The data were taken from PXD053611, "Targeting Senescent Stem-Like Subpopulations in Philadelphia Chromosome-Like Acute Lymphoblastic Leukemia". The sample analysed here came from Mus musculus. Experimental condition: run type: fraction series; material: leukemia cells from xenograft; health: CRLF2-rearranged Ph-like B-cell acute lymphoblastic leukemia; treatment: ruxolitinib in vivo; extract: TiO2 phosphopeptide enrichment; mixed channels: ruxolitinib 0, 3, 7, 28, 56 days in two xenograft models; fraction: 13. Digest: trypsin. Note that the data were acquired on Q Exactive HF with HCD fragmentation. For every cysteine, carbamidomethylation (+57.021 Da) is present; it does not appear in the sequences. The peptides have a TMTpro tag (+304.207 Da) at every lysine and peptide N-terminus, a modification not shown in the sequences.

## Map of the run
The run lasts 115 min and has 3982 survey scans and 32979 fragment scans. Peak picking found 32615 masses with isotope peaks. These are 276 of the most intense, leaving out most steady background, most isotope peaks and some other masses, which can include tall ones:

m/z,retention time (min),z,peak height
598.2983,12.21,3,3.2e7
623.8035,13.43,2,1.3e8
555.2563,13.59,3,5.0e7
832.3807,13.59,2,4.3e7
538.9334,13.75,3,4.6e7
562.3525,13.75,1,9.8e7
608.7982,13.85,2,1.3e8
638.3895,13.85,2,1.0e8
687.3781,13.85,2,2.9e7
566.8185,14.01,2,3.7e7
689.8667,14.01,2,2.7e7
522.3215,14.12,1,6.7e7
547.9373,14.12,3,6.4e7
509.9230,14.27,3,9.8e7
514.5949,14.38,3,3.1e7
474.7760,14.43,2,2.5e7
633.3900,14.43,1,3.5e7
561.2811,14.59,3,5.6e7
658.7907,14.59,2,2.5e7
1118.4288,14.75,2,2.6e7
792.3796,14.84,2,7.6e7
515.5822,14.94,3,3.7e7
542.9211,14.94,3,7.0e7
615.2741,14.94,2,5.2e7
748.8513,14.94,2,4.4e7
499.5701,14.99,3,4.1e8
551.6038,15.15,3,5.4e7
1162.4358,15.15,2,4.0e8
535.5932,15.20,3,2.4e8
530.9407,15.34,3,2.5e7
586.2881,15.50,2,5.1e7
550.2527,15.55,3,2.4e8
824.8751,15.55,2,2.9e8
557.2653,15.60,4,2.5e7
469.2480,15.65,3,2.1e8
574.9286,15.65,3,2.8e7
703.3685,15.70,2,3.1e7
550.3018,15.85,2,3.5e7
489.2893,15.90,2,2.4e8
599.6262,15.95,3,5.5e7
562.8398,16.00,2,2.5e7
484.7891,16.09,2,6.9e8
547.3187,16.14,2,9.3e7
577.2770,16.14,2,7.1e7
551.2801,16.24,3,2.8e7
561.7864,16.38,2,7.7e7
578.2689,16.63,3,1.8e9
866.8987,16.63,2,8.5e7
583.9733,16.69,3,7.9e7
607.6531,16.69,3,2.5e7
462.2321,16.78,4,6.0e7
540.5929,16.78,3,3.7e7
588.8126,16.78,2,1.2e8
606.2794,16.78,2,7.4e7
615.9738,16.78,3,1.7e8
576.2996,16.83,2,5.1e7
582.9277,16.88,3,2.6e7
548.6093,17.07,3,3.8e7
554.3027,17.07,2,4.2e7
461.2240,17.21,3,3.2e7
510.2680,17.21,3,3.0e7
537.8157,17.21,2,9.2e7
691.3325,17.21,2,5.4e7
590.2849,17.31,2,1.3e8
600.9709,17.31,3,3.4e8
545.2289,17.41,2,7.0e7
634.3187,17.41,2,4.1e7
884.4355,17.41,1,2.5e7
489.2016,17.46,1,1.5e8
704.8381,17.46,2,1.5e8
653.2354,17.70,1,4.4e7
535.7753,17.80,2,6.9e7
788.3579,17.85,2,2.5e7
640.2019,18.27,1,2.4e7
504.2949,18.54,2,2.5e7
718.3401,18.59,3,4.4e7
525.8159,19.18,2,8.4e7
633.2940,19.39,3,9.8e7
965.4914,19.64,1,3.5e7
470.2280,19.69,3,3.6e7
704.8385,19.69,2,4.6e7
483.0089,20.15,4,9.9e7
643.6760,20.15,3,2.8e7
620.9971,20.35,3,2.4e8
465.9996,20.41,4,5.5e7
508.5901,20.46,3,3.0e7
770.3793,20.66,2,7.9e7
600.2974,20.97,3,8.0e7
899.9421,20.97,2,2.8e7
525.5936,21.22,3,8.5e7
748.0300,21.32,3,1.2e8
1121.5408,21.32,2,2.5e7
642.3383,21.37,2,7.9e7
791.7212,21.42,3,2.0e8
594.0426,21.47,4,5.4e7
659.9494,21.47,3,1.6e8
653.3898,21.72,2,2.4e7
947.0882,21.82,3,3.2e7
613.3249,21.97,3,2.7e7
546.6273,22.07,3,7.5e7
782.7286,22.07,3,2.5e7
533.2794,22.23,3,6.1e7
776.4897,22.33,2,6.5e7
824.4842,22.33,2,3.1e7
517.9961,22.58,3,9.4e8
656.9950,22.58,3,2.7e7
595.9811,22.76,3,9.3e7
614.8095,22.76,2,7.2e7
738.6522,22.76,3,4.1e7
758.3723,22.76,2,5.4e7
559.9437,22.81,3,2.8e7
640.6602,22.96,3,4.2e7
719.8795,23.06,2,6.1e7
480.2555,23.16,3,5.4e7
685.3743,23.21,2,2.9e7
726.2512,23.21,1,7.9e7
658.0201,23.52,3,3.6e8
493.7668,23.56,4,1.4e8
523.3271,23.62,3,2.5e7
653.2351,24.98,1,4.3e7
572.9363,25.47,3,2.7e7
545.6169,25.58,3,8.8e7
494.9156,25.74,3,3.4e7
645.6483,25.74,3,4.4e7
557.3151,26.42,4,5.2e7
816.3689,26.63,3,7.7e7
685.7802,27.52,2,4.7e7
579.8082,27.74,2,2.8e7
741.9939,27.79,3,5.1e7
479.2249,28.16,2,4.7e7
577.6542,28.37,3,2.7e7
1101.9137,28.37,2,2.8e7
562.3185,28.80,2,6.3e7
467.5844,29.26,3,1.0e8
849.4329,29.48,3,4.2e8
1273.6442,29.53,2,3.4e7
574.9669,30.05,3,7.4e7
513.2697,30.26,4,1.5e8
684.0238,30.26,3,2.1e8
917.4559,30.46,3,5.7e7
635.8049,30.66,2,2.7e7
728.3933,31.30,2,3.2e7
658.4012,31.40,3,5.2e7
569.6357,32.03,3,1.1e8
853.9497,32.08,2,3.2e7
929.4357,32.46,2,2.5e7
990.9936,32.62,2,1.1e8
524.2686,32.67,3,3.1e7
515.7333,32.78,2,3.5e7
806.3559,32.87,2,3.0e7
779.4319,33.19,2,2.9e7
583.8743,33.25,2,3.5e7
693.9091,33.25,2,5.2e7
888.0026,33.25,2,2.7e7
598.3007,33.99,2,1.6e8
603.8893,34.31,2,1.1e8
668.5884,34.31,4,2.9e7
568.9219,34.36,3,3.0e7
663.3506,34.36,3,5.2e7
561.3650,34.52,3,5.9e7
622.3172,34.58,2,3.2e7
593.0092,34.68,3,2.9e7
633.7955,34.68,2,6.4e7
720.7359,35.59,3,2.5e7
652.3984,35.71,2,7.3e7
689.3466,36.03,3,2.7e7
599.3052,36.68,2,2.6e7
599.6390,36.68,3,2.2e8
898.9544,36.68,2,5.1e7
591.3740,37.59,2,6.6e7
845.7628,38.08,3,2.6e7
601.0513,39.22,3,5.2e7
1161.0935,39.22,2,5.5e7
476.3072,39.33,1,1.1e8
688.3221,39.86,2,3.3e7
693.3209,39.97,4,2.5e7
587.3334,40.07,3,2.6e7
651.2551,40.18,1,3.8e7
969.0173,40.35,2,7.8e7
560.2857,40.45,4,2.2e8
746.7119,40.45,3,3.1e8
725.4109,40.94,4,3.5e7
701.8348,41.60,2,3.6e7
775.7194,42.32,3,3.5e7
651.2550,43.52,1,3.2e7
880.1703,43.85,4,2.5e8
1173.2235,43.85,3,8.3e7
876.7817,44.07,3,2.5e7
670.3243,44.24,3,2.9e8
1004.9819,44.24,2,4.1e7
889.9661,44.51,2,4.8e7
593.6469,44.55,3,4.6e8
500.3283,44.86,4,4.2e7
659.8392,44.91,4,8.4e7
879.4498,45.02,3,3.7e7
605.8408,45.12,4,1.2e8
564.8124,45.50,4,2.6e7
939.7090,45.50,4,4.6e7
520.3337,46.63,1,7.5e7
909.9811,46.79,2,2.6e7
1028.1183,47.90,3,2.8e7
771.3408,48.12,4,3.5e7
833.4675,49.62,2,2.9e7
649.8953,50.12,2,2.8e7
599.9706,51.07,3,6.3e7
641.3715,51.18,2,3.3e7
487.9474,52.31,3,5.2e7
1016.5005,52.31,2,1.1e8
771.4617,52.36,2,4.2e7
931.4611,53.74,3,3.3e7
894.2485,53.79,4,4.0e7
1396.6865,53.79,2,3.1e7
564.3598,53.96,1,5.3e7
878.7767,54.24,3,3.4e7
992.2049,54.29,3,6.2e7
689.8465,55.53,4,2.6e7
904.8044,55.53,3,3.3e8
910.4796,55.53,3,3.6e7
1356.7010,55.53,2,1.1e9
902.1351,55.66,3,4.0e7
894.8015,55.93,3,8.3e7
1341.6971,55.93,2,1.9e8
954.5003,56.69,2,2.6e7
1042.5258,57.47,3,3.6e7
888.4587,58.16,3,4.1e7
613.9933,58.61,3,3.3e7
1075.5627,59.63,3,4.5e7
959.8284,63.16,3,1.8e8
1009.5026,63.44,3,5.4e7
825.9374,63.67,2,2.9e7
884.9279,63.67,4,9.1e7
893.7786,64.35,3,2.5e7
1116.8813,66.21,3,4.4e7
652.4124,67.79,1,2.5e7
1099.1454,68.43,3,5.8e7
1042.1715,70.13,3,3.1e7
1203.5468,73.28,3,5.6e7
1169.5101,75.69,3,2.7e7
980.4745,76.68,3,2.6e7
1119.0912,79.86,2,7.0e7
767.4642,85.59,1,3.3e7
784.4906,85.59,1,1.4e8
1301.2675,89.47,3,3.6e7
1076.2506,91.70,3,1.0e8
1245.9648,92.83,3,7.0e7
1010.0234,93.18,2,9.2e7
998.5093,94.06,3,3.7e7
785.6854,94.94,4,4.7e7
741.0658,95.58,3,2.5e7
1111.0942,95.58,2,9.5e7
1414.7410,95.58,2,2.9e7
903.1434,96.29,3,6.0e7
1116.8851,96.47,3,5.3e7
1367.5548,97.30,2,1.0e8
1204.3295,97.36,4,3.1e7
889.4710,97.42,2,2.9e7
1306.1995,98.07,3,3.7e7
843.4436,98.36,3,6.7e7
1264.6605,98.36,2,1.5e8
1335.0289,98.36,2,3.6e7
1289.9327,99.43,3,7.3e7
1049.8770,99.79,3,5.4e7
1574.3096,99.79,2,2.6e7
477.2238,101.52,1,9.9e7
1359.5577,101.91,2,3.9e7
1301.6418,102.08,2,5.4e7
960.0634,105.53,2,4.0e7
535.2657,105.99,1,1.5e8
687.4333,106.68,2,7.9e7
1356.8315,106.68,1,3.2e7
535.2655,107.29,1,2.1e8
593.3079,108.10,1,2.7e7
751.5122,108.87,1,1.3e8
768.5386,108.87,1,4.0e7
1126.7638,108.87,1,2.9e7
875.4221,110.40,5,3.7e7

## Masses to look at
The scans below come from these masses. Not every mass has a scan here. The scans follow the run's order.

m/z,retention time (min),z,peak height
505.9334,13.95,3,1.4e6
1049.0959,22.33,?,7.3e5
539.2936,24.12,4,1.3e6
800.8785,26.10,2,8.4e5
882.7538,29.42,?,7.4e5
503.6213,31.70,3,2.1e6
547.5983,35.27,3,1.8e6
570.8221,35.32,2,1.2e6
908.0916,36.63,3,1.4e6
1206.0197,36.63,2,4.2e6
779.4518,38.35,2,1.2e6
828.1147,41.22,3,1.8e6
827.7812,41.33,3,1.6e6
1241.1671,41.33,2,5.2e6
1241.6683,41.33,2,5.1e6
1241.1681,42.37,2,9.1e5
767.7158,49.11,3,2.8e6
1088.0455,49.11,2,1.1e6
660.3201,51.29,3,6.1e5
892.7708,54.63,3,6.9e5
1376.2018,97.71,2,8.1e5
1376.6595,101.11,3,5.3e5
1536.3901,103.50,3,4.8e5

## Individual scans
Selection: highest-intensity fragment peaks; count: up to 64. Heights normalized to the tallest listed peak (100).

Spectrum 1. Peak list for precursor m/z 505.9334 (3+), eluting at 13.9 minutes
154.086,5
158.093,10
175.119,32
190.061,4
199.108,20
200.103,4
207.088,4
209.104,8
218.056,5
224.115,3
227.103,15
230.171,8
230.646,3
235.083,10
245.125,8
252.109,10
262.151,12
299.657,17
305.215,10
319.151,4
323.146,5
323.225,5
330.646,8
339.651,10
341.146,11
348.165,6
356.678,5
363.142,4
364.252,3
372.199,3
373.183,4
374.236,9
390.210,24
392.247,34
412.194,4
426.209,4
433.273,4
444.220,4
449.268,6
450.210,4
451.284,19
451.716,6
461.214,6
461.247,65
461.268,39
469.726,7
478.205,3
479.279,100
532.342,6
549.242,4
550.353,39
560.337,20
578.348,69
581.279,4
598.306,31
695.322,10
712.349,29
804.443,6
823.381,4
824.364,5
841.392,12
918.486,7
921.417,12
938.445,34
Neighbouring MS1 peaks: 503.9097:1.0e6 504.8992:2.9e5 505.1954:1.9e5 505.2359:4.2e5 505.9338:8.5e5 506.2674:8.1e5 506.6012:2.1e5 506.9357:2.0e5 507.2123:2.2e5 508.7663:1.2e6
Proposed peptide: SSVPENHAQSR
Estimated probability: 0.99
Competing matches: none
Ion assignments:
479.279: b2
578.348: b3
461.247: y4
550.353: a3
461.268: b2-H2O
938.445: y8
392.247: b1
175.119: y1
598.306: y5
712.349: y6
390.210: y3
560.337: b3-H2O
199.108: internal-PE-CO
451.284: a2
299.657: y5^2
227.103: internal-PE
262.151: y2
921.417: y8-NH3
841.392: y7
341.146: internal-PEN
252.109: internal-NH
695.322: y6-NH3
305.215: cleaved tag
158.093: y1-NH3
209.104: internal-HA
245.125: y2-NH3
469.726: y8^2
918.486: b6
461.214: y8-NH3^2
348.165: y6-NH3^2
804.443: b5
824.364: y7-NH3
356.678: y6^2
323.146: internal-NHA
549.242: internal-PENHA
444.220: y4-NH3
373.183: y3-NH3
200.103: internal-AQ
412.194: y7-H2O^2
581.279: y5-NH3
823.381: y7-H2O
224.115: internal-NH-CO
364.252: a1
478.205: internal-PENH
372.199: y3-H2O

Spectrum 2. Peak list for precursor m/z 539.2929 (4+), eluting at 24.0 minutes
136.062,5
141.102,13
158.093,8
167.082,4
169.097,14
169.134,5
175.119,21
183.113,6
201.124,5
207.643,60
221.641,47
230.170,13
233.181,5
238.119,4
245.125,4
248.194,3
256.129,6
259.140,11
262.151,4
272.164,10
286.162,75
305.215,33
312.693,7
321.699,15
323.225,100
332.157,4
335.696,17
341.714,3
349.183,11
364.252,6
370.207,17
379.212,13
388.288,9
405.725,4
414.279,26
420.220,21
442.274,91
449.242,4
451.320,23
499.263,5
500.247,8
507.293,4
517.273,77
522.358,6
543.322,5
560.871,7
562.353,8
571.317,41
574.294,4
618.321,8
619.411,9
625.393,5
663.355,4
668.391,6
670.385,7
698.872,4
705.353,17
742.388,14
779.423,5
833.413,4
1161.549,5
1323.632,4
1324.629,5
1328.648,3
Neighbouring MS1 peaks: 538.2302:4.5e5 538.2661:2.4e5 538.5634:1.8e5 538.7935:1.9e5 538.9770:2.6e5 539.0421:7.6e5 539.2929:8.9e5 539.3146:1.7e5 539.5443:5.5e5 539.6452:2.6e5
Proposed peptide: FSPLSEPSGQRFPASSR
Estimated probability: 0.55
Competing matches: none
Ion assignments:
517.273: y5
305.215: cleaved tag
175.119: y1
420.220: y4
349.183: y3
259.140: y5^2
158.093: y1-NH3
500.247: y5-NH3
499.263: y5-H2O
332.157: y3-NH3
262.151: y2
245.125: y2-NH3

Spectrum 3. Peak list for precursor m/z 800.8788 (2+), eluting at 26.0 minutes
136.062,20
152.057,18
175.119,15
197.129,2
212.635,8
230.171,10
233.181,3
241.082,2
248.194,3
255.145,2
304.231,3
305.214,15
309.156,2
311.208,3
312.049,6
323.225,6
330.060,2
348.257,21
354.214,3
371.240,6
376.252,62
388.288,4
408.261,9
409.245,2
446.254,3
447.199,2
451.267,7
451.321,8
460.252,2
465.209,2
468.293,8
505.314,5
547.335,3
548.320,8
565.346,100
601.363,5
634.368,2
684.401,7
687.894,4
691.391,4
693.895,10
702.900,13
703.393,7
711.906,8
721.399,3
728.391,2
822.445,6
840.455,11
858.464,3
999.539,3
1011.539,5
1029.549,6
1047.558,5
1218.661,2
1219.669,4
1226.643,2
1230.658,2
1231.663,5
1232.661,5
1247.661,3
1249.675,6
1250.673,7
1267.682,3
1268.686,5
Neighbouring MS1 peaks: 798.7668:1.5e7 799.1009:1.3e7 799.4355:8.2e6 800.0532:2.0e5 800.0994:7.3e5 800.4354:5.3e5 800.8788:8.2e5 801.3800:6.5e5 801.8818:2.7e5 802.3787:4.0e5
Proposed peptide: APQT[+79.9663]SS[+79.9663]PPPVR
Estimated probability: 0.95
Competing matches: none
Ion assignments:
565.346: y5
376.252: b1
348.257: a1
305.214: cleaved tag
175.119: y1
468.293: y4
548.320: y5-NH3
684.401: b4-H3PO4
451.267: y4-NH3
371.240: y3
601.363: b3
721.399: y7-H3PO4
354.214: y3-NH3
197.129: internal-PV
634.368: y6-H3PO4

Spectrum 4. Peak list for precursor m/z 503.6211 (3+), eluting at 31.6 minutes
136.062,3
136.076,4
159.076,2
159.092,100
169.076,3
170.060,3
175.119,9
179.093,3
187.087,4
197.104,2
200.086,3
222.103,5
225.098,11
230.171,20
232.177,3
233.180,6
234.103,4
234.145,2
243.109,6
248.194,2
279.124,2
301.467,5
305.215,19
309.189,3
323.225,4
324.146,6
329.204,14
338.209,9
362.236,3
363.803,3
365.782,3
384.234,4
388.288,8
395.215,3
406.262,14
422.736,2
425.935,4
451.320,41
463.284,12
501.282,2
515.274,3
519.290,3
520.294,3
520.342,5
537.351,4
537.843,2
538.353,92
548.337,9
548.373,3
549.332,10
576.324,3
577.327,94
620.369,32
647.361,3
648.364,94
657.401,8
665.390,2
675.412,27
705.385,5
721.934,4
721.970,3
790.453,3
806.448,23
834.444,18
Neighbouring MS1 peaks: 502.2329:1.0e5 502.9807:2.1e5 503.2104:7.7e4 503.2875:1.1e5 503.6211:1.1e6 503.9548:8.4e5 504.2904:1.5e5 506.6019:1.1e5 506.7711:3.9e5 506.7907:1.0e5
Proposed peptide: TGNAWHSK
Estimated probability: 0.99
Competing matches: none
Ion assignments:
159.092: imm. W
648.364: b4
577.327: b3
538.353: y2
451.320: y1
620.369: a4
675.412: y3
806.448: a5
305.215: cleaved tag
834.444: b5
406.262: b1
329.204: y3-H2O^2
463.284: b2
225.098: internal-HS
549.332: a3
338.209: y3^2
657.401: y3-H2O
324.146: internal-WH
243.109: internal-GNA
520.342: y2-H2O
515.274: y6-NH3^2
197.104: internal-HS-CO
422.736: y4-NH3^2

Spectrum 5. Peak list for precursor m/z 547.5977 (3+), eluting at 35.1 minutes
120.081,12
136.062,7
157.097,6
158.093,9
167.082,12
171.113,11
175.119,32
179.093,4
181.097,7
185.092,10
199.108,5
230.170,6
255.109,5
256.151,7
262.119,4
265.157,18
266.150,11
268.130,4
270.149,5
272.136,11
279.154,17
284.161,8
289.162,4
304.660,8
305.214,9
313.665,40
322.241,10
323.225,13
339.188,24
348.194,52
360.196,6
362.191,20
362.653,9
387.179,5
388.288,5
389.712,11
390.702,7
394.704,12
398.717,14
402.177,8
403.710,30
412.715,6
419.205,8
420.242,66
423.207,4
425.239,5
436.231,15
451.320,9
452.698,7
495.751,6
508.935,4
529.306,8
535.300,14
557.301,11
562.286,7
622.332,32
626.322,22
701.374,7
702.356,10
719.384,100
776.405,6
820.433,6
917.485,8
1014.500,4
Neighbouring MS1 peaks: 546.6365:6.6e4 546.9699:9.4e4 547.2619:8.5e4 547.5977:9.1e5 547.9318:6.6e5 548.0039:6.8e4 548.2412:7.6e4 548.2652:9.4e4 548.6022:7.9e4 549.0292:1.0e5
Proposed peptide: DHS[+79.9663]PTPSVFNR
Estimated probability: 0.99
Competing matches: none
Ion assignments:
719.384: y6
420.242: b1
313.665: b3-H3PO4^2
622.332: y5
175.119: y1
626.322: b3-H3PO4
362.191: b4-H3PO4^2
279.154: b2^2
436.231: y3
535.300: y4
120.081: imm. F
167.082: internal-PS-H2O
266.150: internal-PSV-H2O
557.301: b2
272.136: y2-NH3
171.113: internal-PT-CO
702.356: y6-NH3
185.092: internal-PS
305.214: cleaved tag
158.093: y1-NH3
362.653: b3^2
529.306: a2
402.177: b4-H2O^2
284.161: internal-PSV
419.205: y3-NH3
917.485: y8
701.374: y6-H2O
452.698: b5-H2O^2
181.097: internal-PT-H2O
562.286: y10-H3PO4^2
360.196: y6^2
820.433: y7
412.715: b5-H3PO4^2
157.097: internal-PS-CO
270.149: b2-H2O^2
199.108: internal-PT
262.119: internal-FN
289.162: y2

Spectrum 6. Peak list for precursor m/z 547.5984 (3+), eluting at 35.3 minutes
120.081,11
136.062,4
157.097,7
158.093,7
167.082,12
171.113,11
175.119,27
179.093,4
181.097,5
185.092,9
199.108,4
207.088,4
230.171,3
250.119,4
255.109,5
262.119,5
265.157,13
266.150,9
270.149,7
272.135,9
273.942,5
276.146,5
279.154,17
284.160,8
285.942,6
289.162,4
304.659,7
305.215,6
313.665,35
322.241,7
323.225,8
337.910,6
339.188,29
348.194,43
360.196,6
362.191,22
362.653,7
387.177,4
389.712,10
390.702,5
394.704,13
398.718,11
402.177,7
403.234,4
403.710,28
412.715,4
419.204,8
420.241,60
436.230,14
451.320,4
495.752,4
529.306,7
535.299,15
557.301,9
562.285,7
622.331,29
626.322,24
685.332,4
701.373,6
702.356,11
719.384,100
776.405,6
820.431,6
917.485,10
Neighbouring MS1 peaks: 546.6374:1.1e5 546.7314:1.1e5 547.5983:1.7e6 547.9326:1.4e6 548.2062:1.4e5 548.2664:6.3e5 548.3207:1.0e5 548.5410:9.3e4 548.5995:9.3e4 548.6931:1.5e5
The same precursor as scan 5 and at about the same time. Recurring here: scan 5's y2, y3, y4, y5, y6, y6^2, y7 and y8.
Proposed peptide: DHS[+79.9663]PTPSVFNR
Estimated probability: 0.99
Competing matches: none
Ion assignments:
719.384: y6
420.241: b1
313.665: b3-H3PO4^2
622.331: y5
175.119: y1
626.322: b3-H3PO4
362.191: b4-H3PO4^2
279.154: b2^2
535.299: y4
436.230: y3
167.082: internal-PS-H2O
120.081: imm. F
171.113: internal-PT-CO
702.356: y6-NH3
917.485: y8
557.301: b2
272.135: y2-NH3
266.150: internal-PSV-H2O
185.092: internal-PS
419.204: y3-NH3
284.160: internal-PSV
157.097: internal-PS-CO
270.149: b2-H2O^2
562.285: y10-H3PO4^2
158.093: y1-NH3
362.653: b3^2
402.177: b4-H2O^2
529.306: a2
820.431: y7
305.215: cleaved tag
701.373: y6-H2O
360.196: y6^2
181.097: internal-PT-H2O
262.119: internal-FN
412.715: b5-H3PO4^2
289.162: y2
199.108: internal-PT

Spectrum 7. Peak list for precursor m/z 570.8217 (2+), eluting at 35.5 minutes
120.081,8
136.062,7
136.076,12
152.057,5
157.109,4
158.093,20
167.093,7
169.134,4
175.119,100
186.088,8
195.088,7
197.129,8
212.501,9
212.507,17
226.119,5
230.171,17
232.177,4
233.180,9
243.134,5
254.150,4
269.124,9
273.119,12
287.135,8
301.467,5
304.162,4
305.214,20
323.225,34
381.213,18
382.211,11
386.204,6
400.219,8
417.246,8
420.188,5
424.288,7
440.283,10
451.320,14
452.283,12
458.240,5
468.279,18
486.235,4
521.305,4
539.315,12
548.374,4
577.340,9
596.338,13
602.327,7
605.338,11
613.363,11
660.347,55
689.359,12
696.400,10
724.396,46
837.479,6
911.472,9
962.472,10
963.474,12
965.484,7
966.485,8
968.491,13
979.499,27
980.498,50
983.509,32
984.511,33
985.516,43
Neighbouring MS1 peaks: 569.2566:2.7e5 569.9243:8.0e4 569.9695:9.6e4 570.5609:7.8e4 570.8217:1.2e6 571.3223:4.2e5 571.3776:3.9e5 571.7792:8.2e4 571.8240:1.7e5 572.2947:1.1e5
Proposed peptide: FSGQIER
Estimated probability: 0.99
Competing matches: none
Ion assignments:
175.119: y1
724.396: b4
305.214: cleaved tag
158.093: y1-NH3
596.338: b3
539.315: b2
452.283: b1
689.359: y6
273.119: internal-SGQ
696.400: a4
120.081: imm. F
400.219: y3-NH3
417.246: y3
287.135: y2-NH3
602.327: y5
424.288: a1
386.204: internal-SGQI
837.479: b5
521.305: b2-H2O
157.109: y1-H2O
304.162: y2

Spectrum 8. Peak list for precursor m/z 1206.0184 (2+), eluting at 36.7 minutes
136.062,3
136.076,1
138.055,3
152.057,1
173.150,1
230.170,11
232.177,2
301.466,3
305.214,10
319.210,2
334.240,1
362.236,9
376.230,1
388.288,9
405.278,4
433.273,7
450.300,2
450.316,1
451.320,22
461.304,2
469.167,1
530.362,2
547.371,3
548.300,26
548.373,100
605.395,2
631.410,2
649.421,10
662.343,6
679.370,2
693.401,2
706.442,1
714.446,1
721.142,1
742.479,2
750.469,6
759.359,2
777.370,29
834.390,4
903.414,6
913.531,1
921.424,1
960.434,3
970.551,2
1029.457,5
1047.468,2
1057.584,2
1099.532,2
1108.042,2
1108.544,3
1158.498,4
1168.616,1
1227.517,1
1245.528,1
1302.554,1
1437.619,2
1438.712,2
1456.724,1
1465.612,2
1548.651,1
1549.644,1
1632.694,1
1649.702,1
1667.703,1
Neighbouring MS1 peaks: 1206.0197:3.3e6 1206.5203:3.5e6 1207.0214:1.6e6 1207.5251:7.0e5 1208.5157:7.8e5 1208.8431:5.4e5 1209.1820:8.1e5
Proposed peptide: GADNDGSGS[+79.9663]ES[+79.9663]GYTTPK
Estimated probability: 0.65
Competing matches: GADNDGS[+79.9663]GS[+79.9663]ESGYTTPK, probability 0.20; GADNDGS[+79.9663]GSES[+79.9663]GYTTPK, probability 0.15
Ion assignments for the first candidate:
548.373: y2
777.370: b5
548.300: b3
451.320: y1
305.214: cleaved tag
649.421: y3
362.236: b1
433.273: b2
903.414: b7-H2O
750.469: y4
662.343: b4
405.278: a2
834.390: b6
960.434: b8-H2O
530.362: y2-H2O
970.551: y6
631.410: y3-H2O
759.359: b5-H2O
1047.468: b9-H3PO4
913.531: y5
334.240: a1
136.076: imm. Y
921.424: b7
1168.616: y8-H3PO4

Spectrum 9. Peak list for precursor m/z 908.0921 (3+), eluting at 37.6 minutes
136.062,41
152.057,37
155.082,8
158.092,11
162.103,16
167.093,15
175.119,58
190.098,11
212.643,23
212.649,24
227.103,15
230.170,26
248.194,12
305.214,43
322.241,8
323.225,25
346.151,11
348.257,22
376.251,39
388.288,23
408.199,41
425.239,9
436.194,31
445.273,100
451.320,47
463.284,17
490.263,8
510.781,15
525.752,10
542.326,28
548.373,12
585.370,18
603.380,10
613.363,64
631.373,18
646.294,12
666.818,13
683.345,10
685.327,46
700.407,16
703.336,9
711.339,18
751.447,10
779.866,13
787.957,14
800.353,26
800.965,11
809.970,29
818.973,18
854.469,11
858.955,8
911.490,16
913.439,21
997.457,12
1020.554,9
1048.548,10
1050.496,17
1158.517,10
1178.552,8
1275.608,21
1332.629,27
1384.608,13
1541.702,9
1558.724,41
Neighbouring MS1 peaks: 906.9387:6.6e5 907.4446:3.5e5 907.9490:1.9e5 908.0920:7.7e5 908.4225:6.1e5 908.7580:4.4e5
Proposed peptide: no confident match

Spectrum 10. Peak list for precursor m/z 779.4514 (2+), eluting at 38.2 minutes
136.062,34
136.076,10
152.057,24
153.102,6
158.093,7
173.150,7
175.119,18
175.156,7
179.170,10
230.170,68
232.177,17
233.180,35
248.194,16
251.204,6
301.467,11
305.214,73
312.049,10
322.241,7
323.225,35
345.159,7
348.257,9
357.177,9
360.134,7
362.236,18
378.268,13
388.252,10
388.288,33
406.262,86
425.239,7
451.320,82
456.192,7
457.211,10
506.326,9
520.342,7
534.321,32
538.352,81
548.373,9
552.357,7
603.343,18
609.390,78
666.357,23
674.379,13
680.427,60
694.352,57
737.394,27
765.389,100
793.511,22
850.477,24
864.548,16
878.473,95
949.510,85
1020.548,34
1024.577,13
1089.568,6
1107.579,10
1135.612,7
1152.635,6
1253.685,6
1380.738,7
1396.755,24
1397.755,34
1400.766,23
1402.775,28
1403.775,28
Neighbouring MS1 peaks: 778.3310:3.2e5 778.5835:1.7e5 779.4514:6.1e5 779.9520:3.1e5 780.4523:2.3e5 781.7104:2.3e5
Proposed peptide: TQCALAASK
Estimated probability: 0.99
Competing matches: none
Ion assignments:
765.389: b4
878.473: b5
406.262: b1
949.510: b6
451.320: y1
538.352: y2
609.390: y3
305.214: cleaved tag
680.427: y4
694.352: b3
1020.548: b7
534.321: b2
737.394: a4
850.477: a5
666.357: a3
793.511: y5
864.548: y6
1024.577: y7
378.268: a1
1107.579: b8
388.252: y5-H2O^2
506.326: a2
360.134: internal-QCA
1135.612: y8-NH3
345.159: internal-CAL
520.342: y2-H2O
1089.568: b8-H2O
1152.635: y8

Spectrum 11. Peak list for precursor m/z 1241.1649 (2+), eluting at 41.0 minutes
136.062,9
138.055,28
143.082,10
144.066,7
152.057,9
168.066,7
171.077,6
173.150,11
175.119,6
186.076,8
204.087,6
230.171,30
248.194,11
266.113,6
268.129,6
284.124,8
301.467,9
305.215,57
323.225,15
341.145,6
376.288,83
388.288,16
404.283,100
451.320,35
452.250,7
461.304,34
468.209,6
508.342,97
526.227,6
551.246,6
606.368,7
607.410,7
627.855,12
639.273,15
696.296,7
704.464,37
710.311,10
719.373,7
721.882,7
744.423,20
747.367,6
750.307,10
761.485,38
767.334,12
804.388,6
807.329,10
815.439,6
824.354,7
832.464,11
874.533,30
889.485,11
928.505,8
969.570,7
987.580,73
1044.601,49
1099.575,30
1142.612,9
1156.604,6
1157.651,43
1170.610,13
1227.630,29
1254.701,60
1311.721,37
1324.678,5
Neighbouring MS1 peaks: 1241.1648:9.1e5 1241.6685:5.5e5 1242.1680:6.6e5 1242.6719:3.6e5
Proposed peptide: VGP[+15.9949]P[+15.9949]GPSGNAGPP[+15.9949]GP[+15.9949]P[+15.9949]GPVGK
Estimated probability: 0.70
Competing matches: none
Ion assignments:
404.283: b1
508.342: y2
376.288: a1
987.580: y7
1254.701: y10
305.215: cleaved tag
1044.601: y8
1157.651: y9
761.485: y5
704.464: y4
1311.721: y11
451.320: y1
461.304: b2
1099.575: b9
874.533: y6
1227.630: b11
744.423: b5
1170.610: b10
627.855: y10^2
143.082: internal-GP[+15.9949]-CO
1142.612: a10
928.505: b7
284.124: internal-GP[+15.9949]P[+15.9949]
607.410: y3
341.145: internal-GP[+15.9949]P[+15.9949]G
468.209: internal-P[+15.9949]P[+15.9949]GPS
526.227: internal-P[+15.9949]GPSGN
171.077: internal-GP[+15.9949]
268.129: internal-P[+15.9949]GP
551.246: internal-PP[+15.9949]GP[+15.9949]P[+15.9949]G
1324.678: b12

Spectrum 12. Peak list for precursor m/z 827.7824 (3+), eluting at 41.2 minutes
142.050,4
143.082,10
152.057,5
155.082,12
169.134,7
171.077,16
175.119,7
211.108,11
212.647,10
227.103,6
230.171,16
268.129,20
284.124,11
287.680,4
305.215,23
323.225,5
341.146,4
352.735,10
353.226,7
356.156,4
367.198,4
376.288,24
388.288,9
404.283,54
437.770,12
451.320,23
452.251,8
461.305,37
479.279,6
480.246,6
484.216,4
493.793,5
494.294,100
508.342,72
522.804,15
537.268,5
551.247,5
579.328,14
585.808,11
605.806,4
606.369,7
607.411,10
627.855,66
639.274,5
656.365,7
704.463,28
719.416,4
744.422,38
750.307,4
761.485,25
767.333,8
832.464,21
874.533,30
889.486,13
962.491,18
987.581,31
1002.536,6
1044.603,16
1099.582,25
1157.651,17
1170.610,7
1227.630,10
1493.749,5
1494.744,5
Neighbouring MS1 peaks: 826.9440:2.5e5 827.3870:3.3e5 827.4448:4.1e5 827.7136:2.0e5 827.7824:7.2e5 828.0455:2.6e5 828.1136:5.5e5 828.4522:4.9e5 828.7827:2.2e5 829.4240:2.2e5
Proposed peptide: VGP[+15.9949]P[+15.9949]GPSGNAGPP[+15.9949]GP[+15.9949]P[+15.9949]GPVGK
Estimated probability: 0.75
Competing matches: none
Ion assignments:
494.294: y7^2
508.342: y2
627.855: y10^2
404.283: b1
744.422: b5
461.305: b2
987.581: y7
874.533: y6
704.463: y4
761.485: y5
376.288: a1
305.215: cleaved tag
451.320: y1
268.129: internal-P[+15.9949]GP
1157.651: y9
171.077: internal-GP[+15.9949]
1044.603: y8
522.804: y8^2
579.328: y9^2
437.770: y6^2
155.082: internal-GP
211.108: internal-PP[+15.9949]
284.124: internal-GP[+15.9949]P[+15.9949]
1227.630: b11
607.411: y3
143.082: internal-GP[+15.9949]-CO
352.735: y4^2
1170.610: b10
656.365: y11^2
227.103: internal-P[+15.9949]P[+15.9949]
480.246: internal-P[+15.9949]P[+15.9949]GPV
1494.744: b14
551.247: internal-PP[+15.9949]GP[+15.9949]P[+15.9949]G
537.268: internal-P[+15.9949]P[+15.9949]GPVG
484.216: internal-PSGNAG
367.198: internal-P[+15.9949]GPV
341.146: internal-GP[+15.9949]P[+15.9949]G
356.156: internal-PSGN

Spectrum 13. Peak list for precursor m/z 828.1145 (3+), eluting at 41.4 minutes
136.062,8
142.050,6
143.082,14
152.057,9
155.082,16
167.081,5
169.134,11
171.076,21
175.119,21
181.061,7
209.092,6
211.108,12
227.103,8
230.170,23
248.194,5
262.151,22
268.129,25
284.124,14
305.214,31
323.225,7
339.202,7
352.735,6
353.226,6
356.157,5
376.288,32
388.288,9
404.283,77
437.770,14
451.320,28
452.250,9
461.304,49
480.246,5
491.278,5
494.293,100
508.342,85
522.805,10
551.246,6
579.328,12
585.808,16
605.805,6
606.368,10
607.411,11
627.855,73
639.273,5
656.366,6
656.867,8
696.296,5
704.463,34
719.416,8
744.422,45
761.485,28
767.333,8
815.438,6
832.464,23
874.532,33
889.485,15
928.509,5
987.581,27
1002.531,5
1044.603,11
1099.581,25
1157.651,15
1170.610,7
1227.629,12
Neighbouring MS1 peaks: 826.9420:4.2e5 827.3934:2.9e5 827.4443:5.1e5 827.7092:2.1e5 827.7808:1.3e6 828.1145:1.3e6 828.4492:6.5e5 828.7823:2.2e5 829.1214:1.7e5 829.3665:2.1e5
Proposed peptide: VGPPGPS[+79.9663]GNAGPPGPPGPVGK via the M+1 peak
Estimated probability: 0.85
Competing matches: none
Ion assignments:
508.342: y2
404.283: b1
461.304: b2
704.463: y4
376.288: a1
305.214: cleaved tag
761.485: y5
451.320: y1
607.411: y3
352.735: y4^2

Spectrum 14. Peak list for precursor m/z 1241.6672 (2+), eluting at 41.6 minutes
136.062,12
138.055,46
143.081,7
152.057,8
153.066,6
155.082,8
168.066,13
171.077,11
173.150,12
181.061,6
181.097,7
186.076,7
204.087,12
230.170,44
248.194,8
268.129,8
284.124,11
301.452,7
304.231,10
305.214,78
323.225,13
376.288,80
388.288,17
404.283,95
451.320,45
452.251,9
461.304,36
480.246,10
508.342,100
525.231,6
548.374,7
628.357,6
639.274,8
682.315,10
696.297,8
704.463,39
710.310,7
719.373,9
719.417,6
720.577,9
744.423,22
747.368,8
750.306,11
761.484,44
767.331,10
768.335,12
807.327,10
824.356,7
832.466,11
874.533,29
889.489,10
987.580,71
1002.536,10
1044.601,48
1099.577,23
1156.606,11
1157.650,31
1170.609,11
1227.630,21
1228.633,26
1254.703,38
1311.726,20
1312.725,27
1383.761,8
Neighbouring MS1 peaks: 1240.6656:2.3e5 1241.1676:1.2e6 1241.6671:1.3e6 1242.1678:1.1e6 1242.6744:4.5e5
Proposed peptide: VGPPGPS[+79.9663]GNAGPPGPPGPVGK via the M+1 peak
Estimated probability: 0.75
Competing matches: none
Ion assignments:
508.342: y2
404.283: b1
376.288: a1
305.214: cleaved tag
451.320: y1
761.484: y5
704.463: y4
461.304: b2

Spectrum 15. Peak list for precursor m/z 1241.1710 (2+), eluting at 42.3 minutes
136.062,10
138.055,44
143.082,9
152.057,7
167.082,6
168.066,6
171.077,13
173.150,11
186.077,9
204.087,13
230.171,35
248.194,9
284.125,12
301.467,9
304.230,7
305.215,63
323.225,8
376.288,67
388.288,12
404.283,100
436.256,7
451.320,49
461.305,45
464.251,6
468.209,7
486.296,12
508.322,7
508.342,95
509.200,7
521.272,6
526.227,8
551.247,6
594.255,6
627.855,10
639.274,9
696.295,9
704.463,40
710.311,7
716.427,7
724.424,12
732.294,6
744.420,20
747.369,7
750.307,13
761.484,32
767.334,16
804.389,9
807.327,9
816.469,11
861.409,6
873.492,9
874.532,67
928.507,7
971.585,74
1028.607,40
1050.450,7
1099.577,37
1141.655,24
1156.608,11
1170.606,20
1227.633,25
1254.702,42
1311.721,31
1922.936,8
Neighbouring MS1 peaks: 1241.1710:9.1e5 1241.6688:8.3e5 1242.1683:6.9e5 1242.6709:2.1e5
Proposed peptide: VGP[+15.9949]P[+15.9949]GPSGNAGP[+15.9949]P[+15.9949]GPP[+15.9949]GPVGK
Estimated probability: 0.70
Competing matches: none
Ion assignments:
404.283: b1
508.342: y2
971.585: y7
874.532: y6
376.288: a1
305.215: cleaved tag
451.320: y1
461.305: b2
1254.702: y10
1028.607: y8
704.463: y4
1099.577: b9
761.484: y5
1311.721: y11
1227.633: b11
1141.655: y9
744.420: b5
1170.606: b10
171.077: internal-GP[+15.9949]
284.125: internal-GP[+15.9949]P[+15.9949]
627.855: y10^2
143.082: internal-GP[+15.9949]-CO
526.227: internal-P[+15.9949]GPSGN
468.209: internal-P[+15.9949]P[+15.9949]GPS
716.427: a5
928.507: b7
464.251: internal-PP[+15.9949]GPV
521.272: internal-PP[+15.9949]GPVG
551.247: internal-P[+15.9949]P[+15.9949]GPP[+15.9949]G

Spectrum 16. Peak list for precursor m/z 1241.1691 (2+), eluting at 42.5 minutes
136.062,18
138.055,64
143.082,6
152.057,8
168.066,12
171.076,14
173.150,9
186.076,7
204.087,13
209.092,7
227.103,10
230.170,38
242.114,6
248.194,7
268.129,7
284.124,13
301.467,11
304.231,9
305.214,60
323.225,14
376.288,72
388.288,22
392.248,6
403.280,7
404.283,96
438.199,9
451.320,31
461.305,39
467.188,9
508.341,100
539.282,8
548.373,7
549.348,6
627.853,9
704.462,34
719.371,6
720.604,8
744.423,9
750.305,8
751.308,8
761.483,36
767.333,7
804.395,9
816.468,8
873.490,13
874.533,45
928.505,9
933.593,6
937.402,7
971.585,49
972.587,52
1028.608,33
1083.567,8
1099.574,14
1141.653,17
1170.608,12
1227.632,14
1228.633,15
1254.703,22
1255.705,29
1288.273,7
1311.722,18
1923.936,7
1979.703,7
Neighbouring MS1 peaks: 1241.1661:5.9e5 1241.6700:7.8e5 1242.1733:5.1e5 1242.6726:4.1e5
Proposed peptide: VGP[+15.9949]P[+15.9949]GPSGNAGP[+15.9949]P[+15.9949]GPP[+15.9949]GPVGK
Estimated probability: 0.70
Competing matches: none
Ion assignments:
508.341: y2
404.283: b1
376.288: a1
305.214: cleaved tag
972.587: y7 isotope
971.585: y7
874.533: y6
461.305: b2
761.483: y5
704.462: y4
1028.608: y8
451.320: y1
1255.705: y10 isotope
1254.703: y10
1311.722: y11
1141.653: y9
1228.633: b11 isotope
171.076: internal-GP[+15.9949]
1099.574: b9
1227.632: b11
284.124: internal-GP[+15.9949]P[+15.9949]
1170.608: b10
227.103: internal-P[+15.9949]P[+15.9949]
744.423: b5
928.505: b7
438.199: internal-P[+15.9949]GPP[+15.9949]G
627.853: y10^2
268.129: internal-P[+15.9949]GP
242.114: internal-GPS
143.082: internal-GP[+15.9949]-CO

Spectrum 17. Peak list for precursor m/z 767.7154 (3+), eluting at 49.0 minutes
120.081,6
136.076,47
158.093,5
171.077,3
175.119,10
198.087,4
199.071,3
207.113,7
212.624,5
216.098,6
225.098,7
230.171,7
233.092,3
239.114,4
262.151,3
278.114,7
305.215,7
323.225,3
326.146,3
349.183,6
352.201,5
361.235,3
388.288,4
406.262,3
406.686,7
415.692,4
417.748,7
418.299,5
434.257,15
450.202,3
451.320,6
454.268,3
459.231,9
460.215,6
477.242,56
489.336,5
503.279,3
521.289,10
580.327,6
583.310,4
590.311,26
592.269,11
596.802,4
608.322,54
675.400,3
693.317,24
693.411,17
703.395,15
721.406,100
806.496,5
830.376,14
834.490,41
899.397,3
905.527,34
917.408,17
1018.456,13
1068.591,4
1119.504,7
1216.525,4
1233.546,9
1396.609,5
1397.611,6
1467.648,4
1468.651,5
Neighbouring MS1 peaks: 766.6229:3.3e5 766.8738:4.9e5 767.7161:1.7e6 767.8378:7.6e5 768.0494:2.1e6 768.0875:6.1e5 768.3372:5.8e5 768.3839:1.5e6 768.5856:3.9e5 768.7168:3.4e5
Proposed peptide: ESSLLAYNTTSHTDQSSR
Estimated probability: 0.99
Competing matches: none
Ion assignments:
721.406: b4
477.242: y4
608.322: b3
136.076: imm. Y
834.490: b5
905.527: b6
590.311: b3-H2O
693.317: y6
693.411: a4
917.408: y8
703.395: b4-H2O
434.257: b1
830.376: y7
1018.456: y9
592.269: y5
521.289: b2
175.119: y1
1233.546: y11
459.231: y4-H2O
225.098: internal-SH
305.215: cleaved tag
278.114: internal-YN
1119.504: y10
406.686: y7-H2O^2
216.098: internal-NT
1397.611: y12 isotope
349.183: y3
580.327: a3
460.215: y4-NH3
1468.651: y13 isotope
1396.609: y12
806.496: a5
158.093: y1-NH3
1216.525: y11-NH3
415.692: y7^2
198.087: internal-NT-H2O
1467.648: y13
1068.591: b7
239.114: internal-HT
450.202: y8-H2O^2
262.151: y2
503.279: b2-H2O
326.146: internal-TSH
899.397: y8-H2O
406.262: a1

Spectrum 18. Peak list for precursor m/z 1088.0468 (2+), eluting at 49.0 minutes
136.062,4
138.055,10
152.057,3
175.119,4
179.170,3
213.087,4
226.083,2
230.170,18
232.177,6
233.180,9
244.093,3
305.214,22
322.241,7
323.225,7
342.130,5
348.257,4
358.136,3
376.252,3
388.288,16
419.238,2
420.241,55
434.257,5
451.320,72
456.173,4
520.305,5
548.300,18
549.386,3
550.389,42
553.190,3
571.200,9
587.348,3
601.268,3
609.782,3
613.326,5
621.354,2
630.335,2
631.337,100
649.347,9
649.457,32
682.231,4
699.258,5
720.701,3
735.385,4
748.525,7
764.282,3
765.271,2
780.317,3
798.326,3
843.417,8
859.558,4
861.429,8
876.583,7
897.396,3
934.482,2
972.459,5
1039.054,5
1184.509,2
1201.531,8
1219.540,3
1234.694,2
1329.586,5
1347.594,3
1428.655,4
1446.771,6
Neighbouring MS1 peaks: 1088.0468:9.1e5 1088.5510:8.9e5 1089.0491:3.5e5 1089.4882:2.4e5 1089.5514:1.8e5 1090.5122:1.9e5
Proposed peptide: DQT[+79.9663]PDENDQVVVK
Estimated probability: 0.99
Competing matches: none
Ion assignments:
631.337: b3-H3PO4
451.320: y1
420.241: b1
550.389: y2
649.457: y3
305.214: cleaved tag
548.300: b2
571.200: internal-PDEND
1201.531: b8-H3PO4
843.417: b5-H3PO4
748.525: y4
876.583: y5
1446.771: y10
520.305: a2
1039.054: parent-H3PO4^2
1329.586: b9-H3PO4
972.459: b6-H3PO4
699.258: internal-PDENDQ
342.130: internal-PDE
1428.655: b10-H3PO4
213.087: internal-PD
859.558: y5-NH3
456.173: internal-PDEN
358.136: internal-NDQ
244.093: internal-EN
1234.694: y8
226.083: internal-EN-H2O

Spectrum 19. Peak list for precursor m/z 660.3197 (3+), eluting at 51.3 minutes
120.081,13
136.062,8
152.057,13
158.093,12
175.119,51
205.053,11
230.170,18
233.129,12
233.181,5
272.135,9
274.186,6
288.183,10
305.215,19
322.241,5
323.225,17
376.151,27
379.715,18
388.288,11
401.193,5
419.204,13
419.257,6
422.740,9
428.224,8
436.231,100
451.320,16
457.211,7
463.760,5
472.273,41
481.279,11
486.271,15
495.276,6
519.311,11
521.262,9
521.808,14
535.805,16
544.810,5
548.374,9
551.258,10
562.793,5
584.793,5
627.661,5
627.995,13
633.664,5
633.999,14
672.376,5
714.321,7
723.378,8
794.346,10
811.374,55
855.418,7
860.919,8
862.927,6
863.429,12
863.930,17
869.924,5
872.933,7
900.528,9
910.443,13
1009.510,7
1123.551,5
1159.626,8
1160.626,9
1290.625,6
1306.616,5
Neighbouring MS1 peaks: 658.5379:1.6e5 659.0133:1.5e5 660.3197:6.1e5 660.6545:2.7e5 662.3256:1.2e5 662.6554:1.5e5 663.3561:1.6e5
Proposed peptide: NRNS[+79.9663]NVVPYDFNR
Estimated probability: 0.99
Competing matches: none
Ion assignments:
436.231: y3
811.374: y6
175.119: y1
376.151: internal-PYD
305.215: cleaved tag
379.715: b4-H3PO4^2
535.805: b7-H3PO4^2
486.271: b6-H3PO4^2
120.081: imm. F
419.204: y3-NH3
910.443: y7
158.093: y1-NH3
551.258: y4
794.346: y6-NH3
288.183: b2^2
272.135: y2-NH3
723.378: b10-H3PO4^2
1009.510: y8
714.321: y5
419.257: b1
584.793: b7^2
1306.616: y11-H3PO4
627.661: parent-H3PO4^3
1123.551: y9
672.376: b3-NH3

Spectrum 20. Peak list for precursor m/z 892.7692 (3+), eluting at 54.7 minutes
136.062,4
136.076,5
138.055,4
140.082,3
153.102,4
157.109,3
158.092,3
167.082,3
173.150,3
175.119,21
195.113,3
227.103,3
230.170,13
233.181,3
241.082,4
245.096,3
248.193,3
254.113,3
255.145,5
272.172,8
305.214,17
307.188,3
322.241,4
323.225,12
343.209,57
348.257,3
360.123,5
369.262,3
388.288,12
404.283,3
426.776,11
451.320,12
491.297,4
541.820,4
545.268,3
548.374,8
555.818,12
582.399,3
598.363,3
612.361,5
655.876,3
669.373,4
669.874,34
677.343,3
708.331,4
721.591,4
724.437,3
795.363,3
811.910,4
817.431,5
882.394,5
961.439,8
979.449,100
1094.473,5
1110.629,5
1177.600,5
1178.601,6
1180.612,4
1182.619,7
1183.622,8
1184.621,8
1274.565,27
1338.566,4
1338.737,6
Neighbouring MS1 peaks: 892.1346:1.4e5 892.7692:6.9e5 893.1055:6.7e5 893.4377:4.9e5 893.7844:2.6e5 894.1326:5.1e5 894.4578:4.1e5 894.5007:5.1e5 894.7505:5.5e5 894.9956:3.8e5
Proposed peptide: KDEELDPM[+15.9949]DPSSYSDAPR
Estimated probability: 0.99
Competing matches: none
Ion assignments:
979.449: y9
343.209: y3
669.874: b6^2
1274.565: y12-CH4SO
175.119: y1
305.214: cleaved tag
555.818: b4^2
426.776: b2^2
272.172: y2
961.439: y9-H2O
1338.737: b6
360.123: internal-DPM[+15.9949]
1094.473: y10
612.361: b5^2
255.145: y2-NH3
882.394: y8
136.076: imm. Y
1110.629: b4
491.297: b3^2
1338.566: y12
708.331: y6
158.092: y1-NH3
795.363: y7
545.268: y5
157.109: y1-H2O
369.262: b1^2
245.096: internal-PM[+15.9949]

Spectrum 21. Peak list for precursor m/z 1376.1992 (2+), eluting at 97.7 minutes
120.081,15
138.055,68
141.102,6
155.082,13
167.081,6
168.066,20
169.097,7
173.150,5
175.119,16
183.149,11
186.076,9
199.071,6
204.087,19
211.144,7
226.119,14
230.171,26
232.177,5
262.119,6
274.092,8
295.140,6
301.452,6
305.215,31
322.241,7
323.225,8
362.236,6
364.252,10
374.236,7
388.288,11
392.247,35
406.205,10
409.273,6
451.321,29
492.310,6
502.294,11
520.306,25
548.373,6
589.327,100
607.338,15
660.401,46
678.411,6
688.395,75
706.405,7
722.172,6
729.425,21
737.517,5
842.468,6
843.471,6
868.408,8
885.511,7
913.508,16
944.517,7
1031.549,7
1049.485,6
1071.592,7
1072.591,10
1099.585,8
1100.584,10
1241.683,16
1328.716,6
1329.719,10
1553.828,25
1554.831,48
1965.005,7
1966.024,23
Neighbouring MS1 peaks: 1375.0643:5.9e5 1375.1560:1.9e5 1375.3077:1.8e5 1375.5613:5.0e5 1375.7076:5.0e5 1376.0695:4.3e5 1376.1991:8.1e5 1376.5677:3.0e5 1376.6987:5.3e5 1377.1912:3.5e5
Proposed peptide: SQS[+79.9663]VPGAWPGASPLSSQPLLGSSR via the M+1 peak
Estimated probability: 0.98
Competing matches: none
Ion assignments:
589.327: b3-H3PO4
688.395: b4-H3PO4
1554.831: y16 isotope
392.247: b1
305.215: cleaved tag
1553.828: y16
520.306: b2
1966.024: y20 isotope
729.425: y7
1241.683: y12
175.119: y1
913.508: b7-H3PO4
226.119: internal-QP
155.082: internal-PG
502.294: b2-H2O
183.149: internal-PL-CO
1329.719: y13 isotope
1100.584: b8-H3PO4 isotope
364.252: a1
406.205: y4
1099.585: b8-H3PO4
1965.005: y20
1031.549: y10
944.517: y9
211.144: internal-PL
492.310: a2
843.471: b6-H3PO4 isotope
1328.716: y13
842.468: b6-H3PO4

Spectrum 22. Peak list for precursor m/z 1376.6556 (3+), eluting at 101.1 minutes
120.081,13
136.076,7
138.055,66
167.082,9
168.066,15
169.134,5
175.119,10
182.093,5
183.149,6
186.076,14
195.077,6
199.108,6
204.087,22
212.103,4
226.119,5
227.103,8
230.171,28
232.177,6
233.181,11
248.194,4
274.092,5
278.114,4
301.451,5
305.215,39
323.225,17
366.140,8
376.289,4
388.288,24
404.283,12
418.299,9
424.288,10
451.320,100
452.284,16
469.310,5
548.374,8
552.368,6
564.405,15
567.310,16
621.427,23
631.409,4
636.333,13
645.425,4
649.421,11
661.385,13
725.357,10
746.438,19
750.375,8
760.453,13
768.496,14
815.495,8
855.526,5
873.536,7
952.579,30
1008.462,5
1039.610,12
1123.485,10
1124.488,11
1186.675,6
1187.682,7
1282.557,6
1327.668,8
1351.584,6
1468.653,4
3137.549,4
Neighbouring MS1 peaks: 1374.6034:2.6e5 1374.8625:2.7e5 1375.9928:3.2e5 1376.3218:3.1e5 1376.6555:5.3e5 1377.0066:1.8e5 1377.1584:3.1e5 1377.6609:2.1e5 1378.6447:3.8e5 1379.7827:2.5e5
Proposed peptide: unknown

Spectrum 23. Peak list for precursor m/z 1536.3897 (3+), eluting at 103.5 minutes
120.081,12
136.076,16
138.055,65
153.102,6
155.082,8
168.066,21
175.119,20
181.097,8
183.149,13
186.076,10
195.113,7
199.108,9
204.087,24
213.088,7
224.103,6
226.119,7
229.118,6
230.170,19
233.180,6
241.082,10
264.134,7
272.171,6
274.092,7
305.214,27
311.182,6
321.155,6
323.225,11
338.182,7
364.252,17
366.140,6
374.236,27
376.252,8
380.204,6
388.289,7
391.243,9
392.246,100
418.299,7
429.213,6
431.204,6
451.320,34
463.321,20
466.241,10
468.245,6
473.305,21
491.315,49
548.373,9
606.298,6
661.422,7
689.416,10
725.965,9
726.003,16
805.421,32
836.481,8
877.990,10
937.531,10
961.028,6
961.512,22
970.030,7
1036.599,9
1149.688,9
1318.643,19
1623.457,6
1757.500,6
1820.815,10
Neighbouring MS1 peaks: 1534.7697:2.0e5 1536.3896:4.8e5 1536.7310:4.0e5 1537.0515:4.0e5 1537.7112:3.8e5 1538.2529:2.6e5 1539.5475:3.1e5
Proposed peptide: SVPTFTVIPEGPRS[+79.9663]PS[+79.9663]PLM[+15.9949]VVDNEEEPMEGVPLEQYR via the M+1 peak
Estimated probability: 0.50
Competing matches: SVPTFTVIPEGPRS[+79.9663]PS[+79.9663]PLM[+15.9949]VVDN[+0.9840]EEEPMEGVPLEQYR, probability 0.15; SVPTFTVIPEGPRS[+79.9663]P[+15.9949]S[+79.9663]PLMVVDNEEEPMEGVPLEQYR via the M+1 peak, probability 0.10; SVPTFTVIPEGPRS[+79.9663]PS[+79.9663]P[+15.9949]LMVVDNEEEPMEGVPLEQYR via the M+1 peak, probability 0.10
Ion assignments for the first candidate:
392.246: b1
491.315: b2
805.421: y6
305.214: cleaved tag
961.512: y8
473.305: b2-H2O
463.321: a2
175.119: y1
1318.643: y11
364.252: a1
136.076: imm. Y
120.081: imm. F
689.416: b4
466.241: y3
877.990: b14-H3PO4^2
937.531: b6
1149.688: b8
1036.599: b7
199.108: internal-PT
181.097: internal-PT-H2O
155.082: internal-GP
836.481: b5
338.182: y2
661.422: a4
321.155: y2-NH3
468.245: internal-PLEQ
311.182: internal-GPR

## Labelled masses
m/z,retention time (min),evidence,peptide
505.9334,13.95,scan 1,SSVPENHAQSR
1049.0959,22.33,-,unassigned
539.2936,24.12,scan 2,FSPLSEPSGQRFPASSR (uncertain)
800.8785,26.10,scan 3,APQT[+79.9663]SS[+79.9663]PPPVR
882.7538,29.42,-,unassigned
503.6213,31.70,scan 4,TGNAWHSK
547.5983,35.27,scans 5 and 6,DHS[+79.9663]PTPSVFNR
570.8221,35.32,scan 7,FSGQIER
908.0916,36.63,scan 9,unassigned
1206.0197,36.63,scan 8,GADNDGSGS[+79.9663]ES[+79.9663]GYTTPK (site uncertain)
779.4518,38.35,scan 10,TQCALAASK
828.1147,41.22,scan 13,VGPPGPS[+79.9663]GNAGPPGPPGPVGK via the M+1 peak
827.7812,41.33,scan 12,VGP[+15.9949]P[+15.9949]GPSGNAGPP[+15.9949]GP[+15.9949]P[+15.9949]GPVGK (uncertain)
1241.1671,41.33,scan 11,VGP[+15.9949]P[+15.9949]GPSGNAGPP[+15.9949]GP[+15.9949]P[+15.9949]GPVGK (uncertain)
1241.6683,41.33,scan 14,VGPPGPS[+79.9663]GNAGPPGPPGPVGK via the M+1 peak (uncertain)
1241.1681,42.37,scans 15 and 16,VGP[+15.9949]P[+15.9949]GPSGNAGP[+15.9949]P[+15.9949]GPP[+15.9949]GPVGK (uncertain)
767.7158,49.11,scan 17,ESSLLAYNTTSHTDQSSR
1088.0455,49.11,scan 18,DQT[+79.9663]PDENDQVVVK
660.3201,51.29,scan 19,NRNS[+79.9663]NVVPYDFNR
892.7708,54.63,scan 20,KDEELDPM[+15.9949]DPSSYSDAPR
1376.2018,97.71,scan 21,SQS[+79.9663]VPGAWPGASPLSSQPLLGSSR via the M+1 peak
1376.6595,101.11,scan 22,unassigned
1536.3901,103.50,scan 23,SVPTFTVIPEGPRS[+79.9663]PS[+79.9663]PLM[+15.9949]VVDNEEEPMEGVPLEQYR via the M+1 peak (modification uncertain)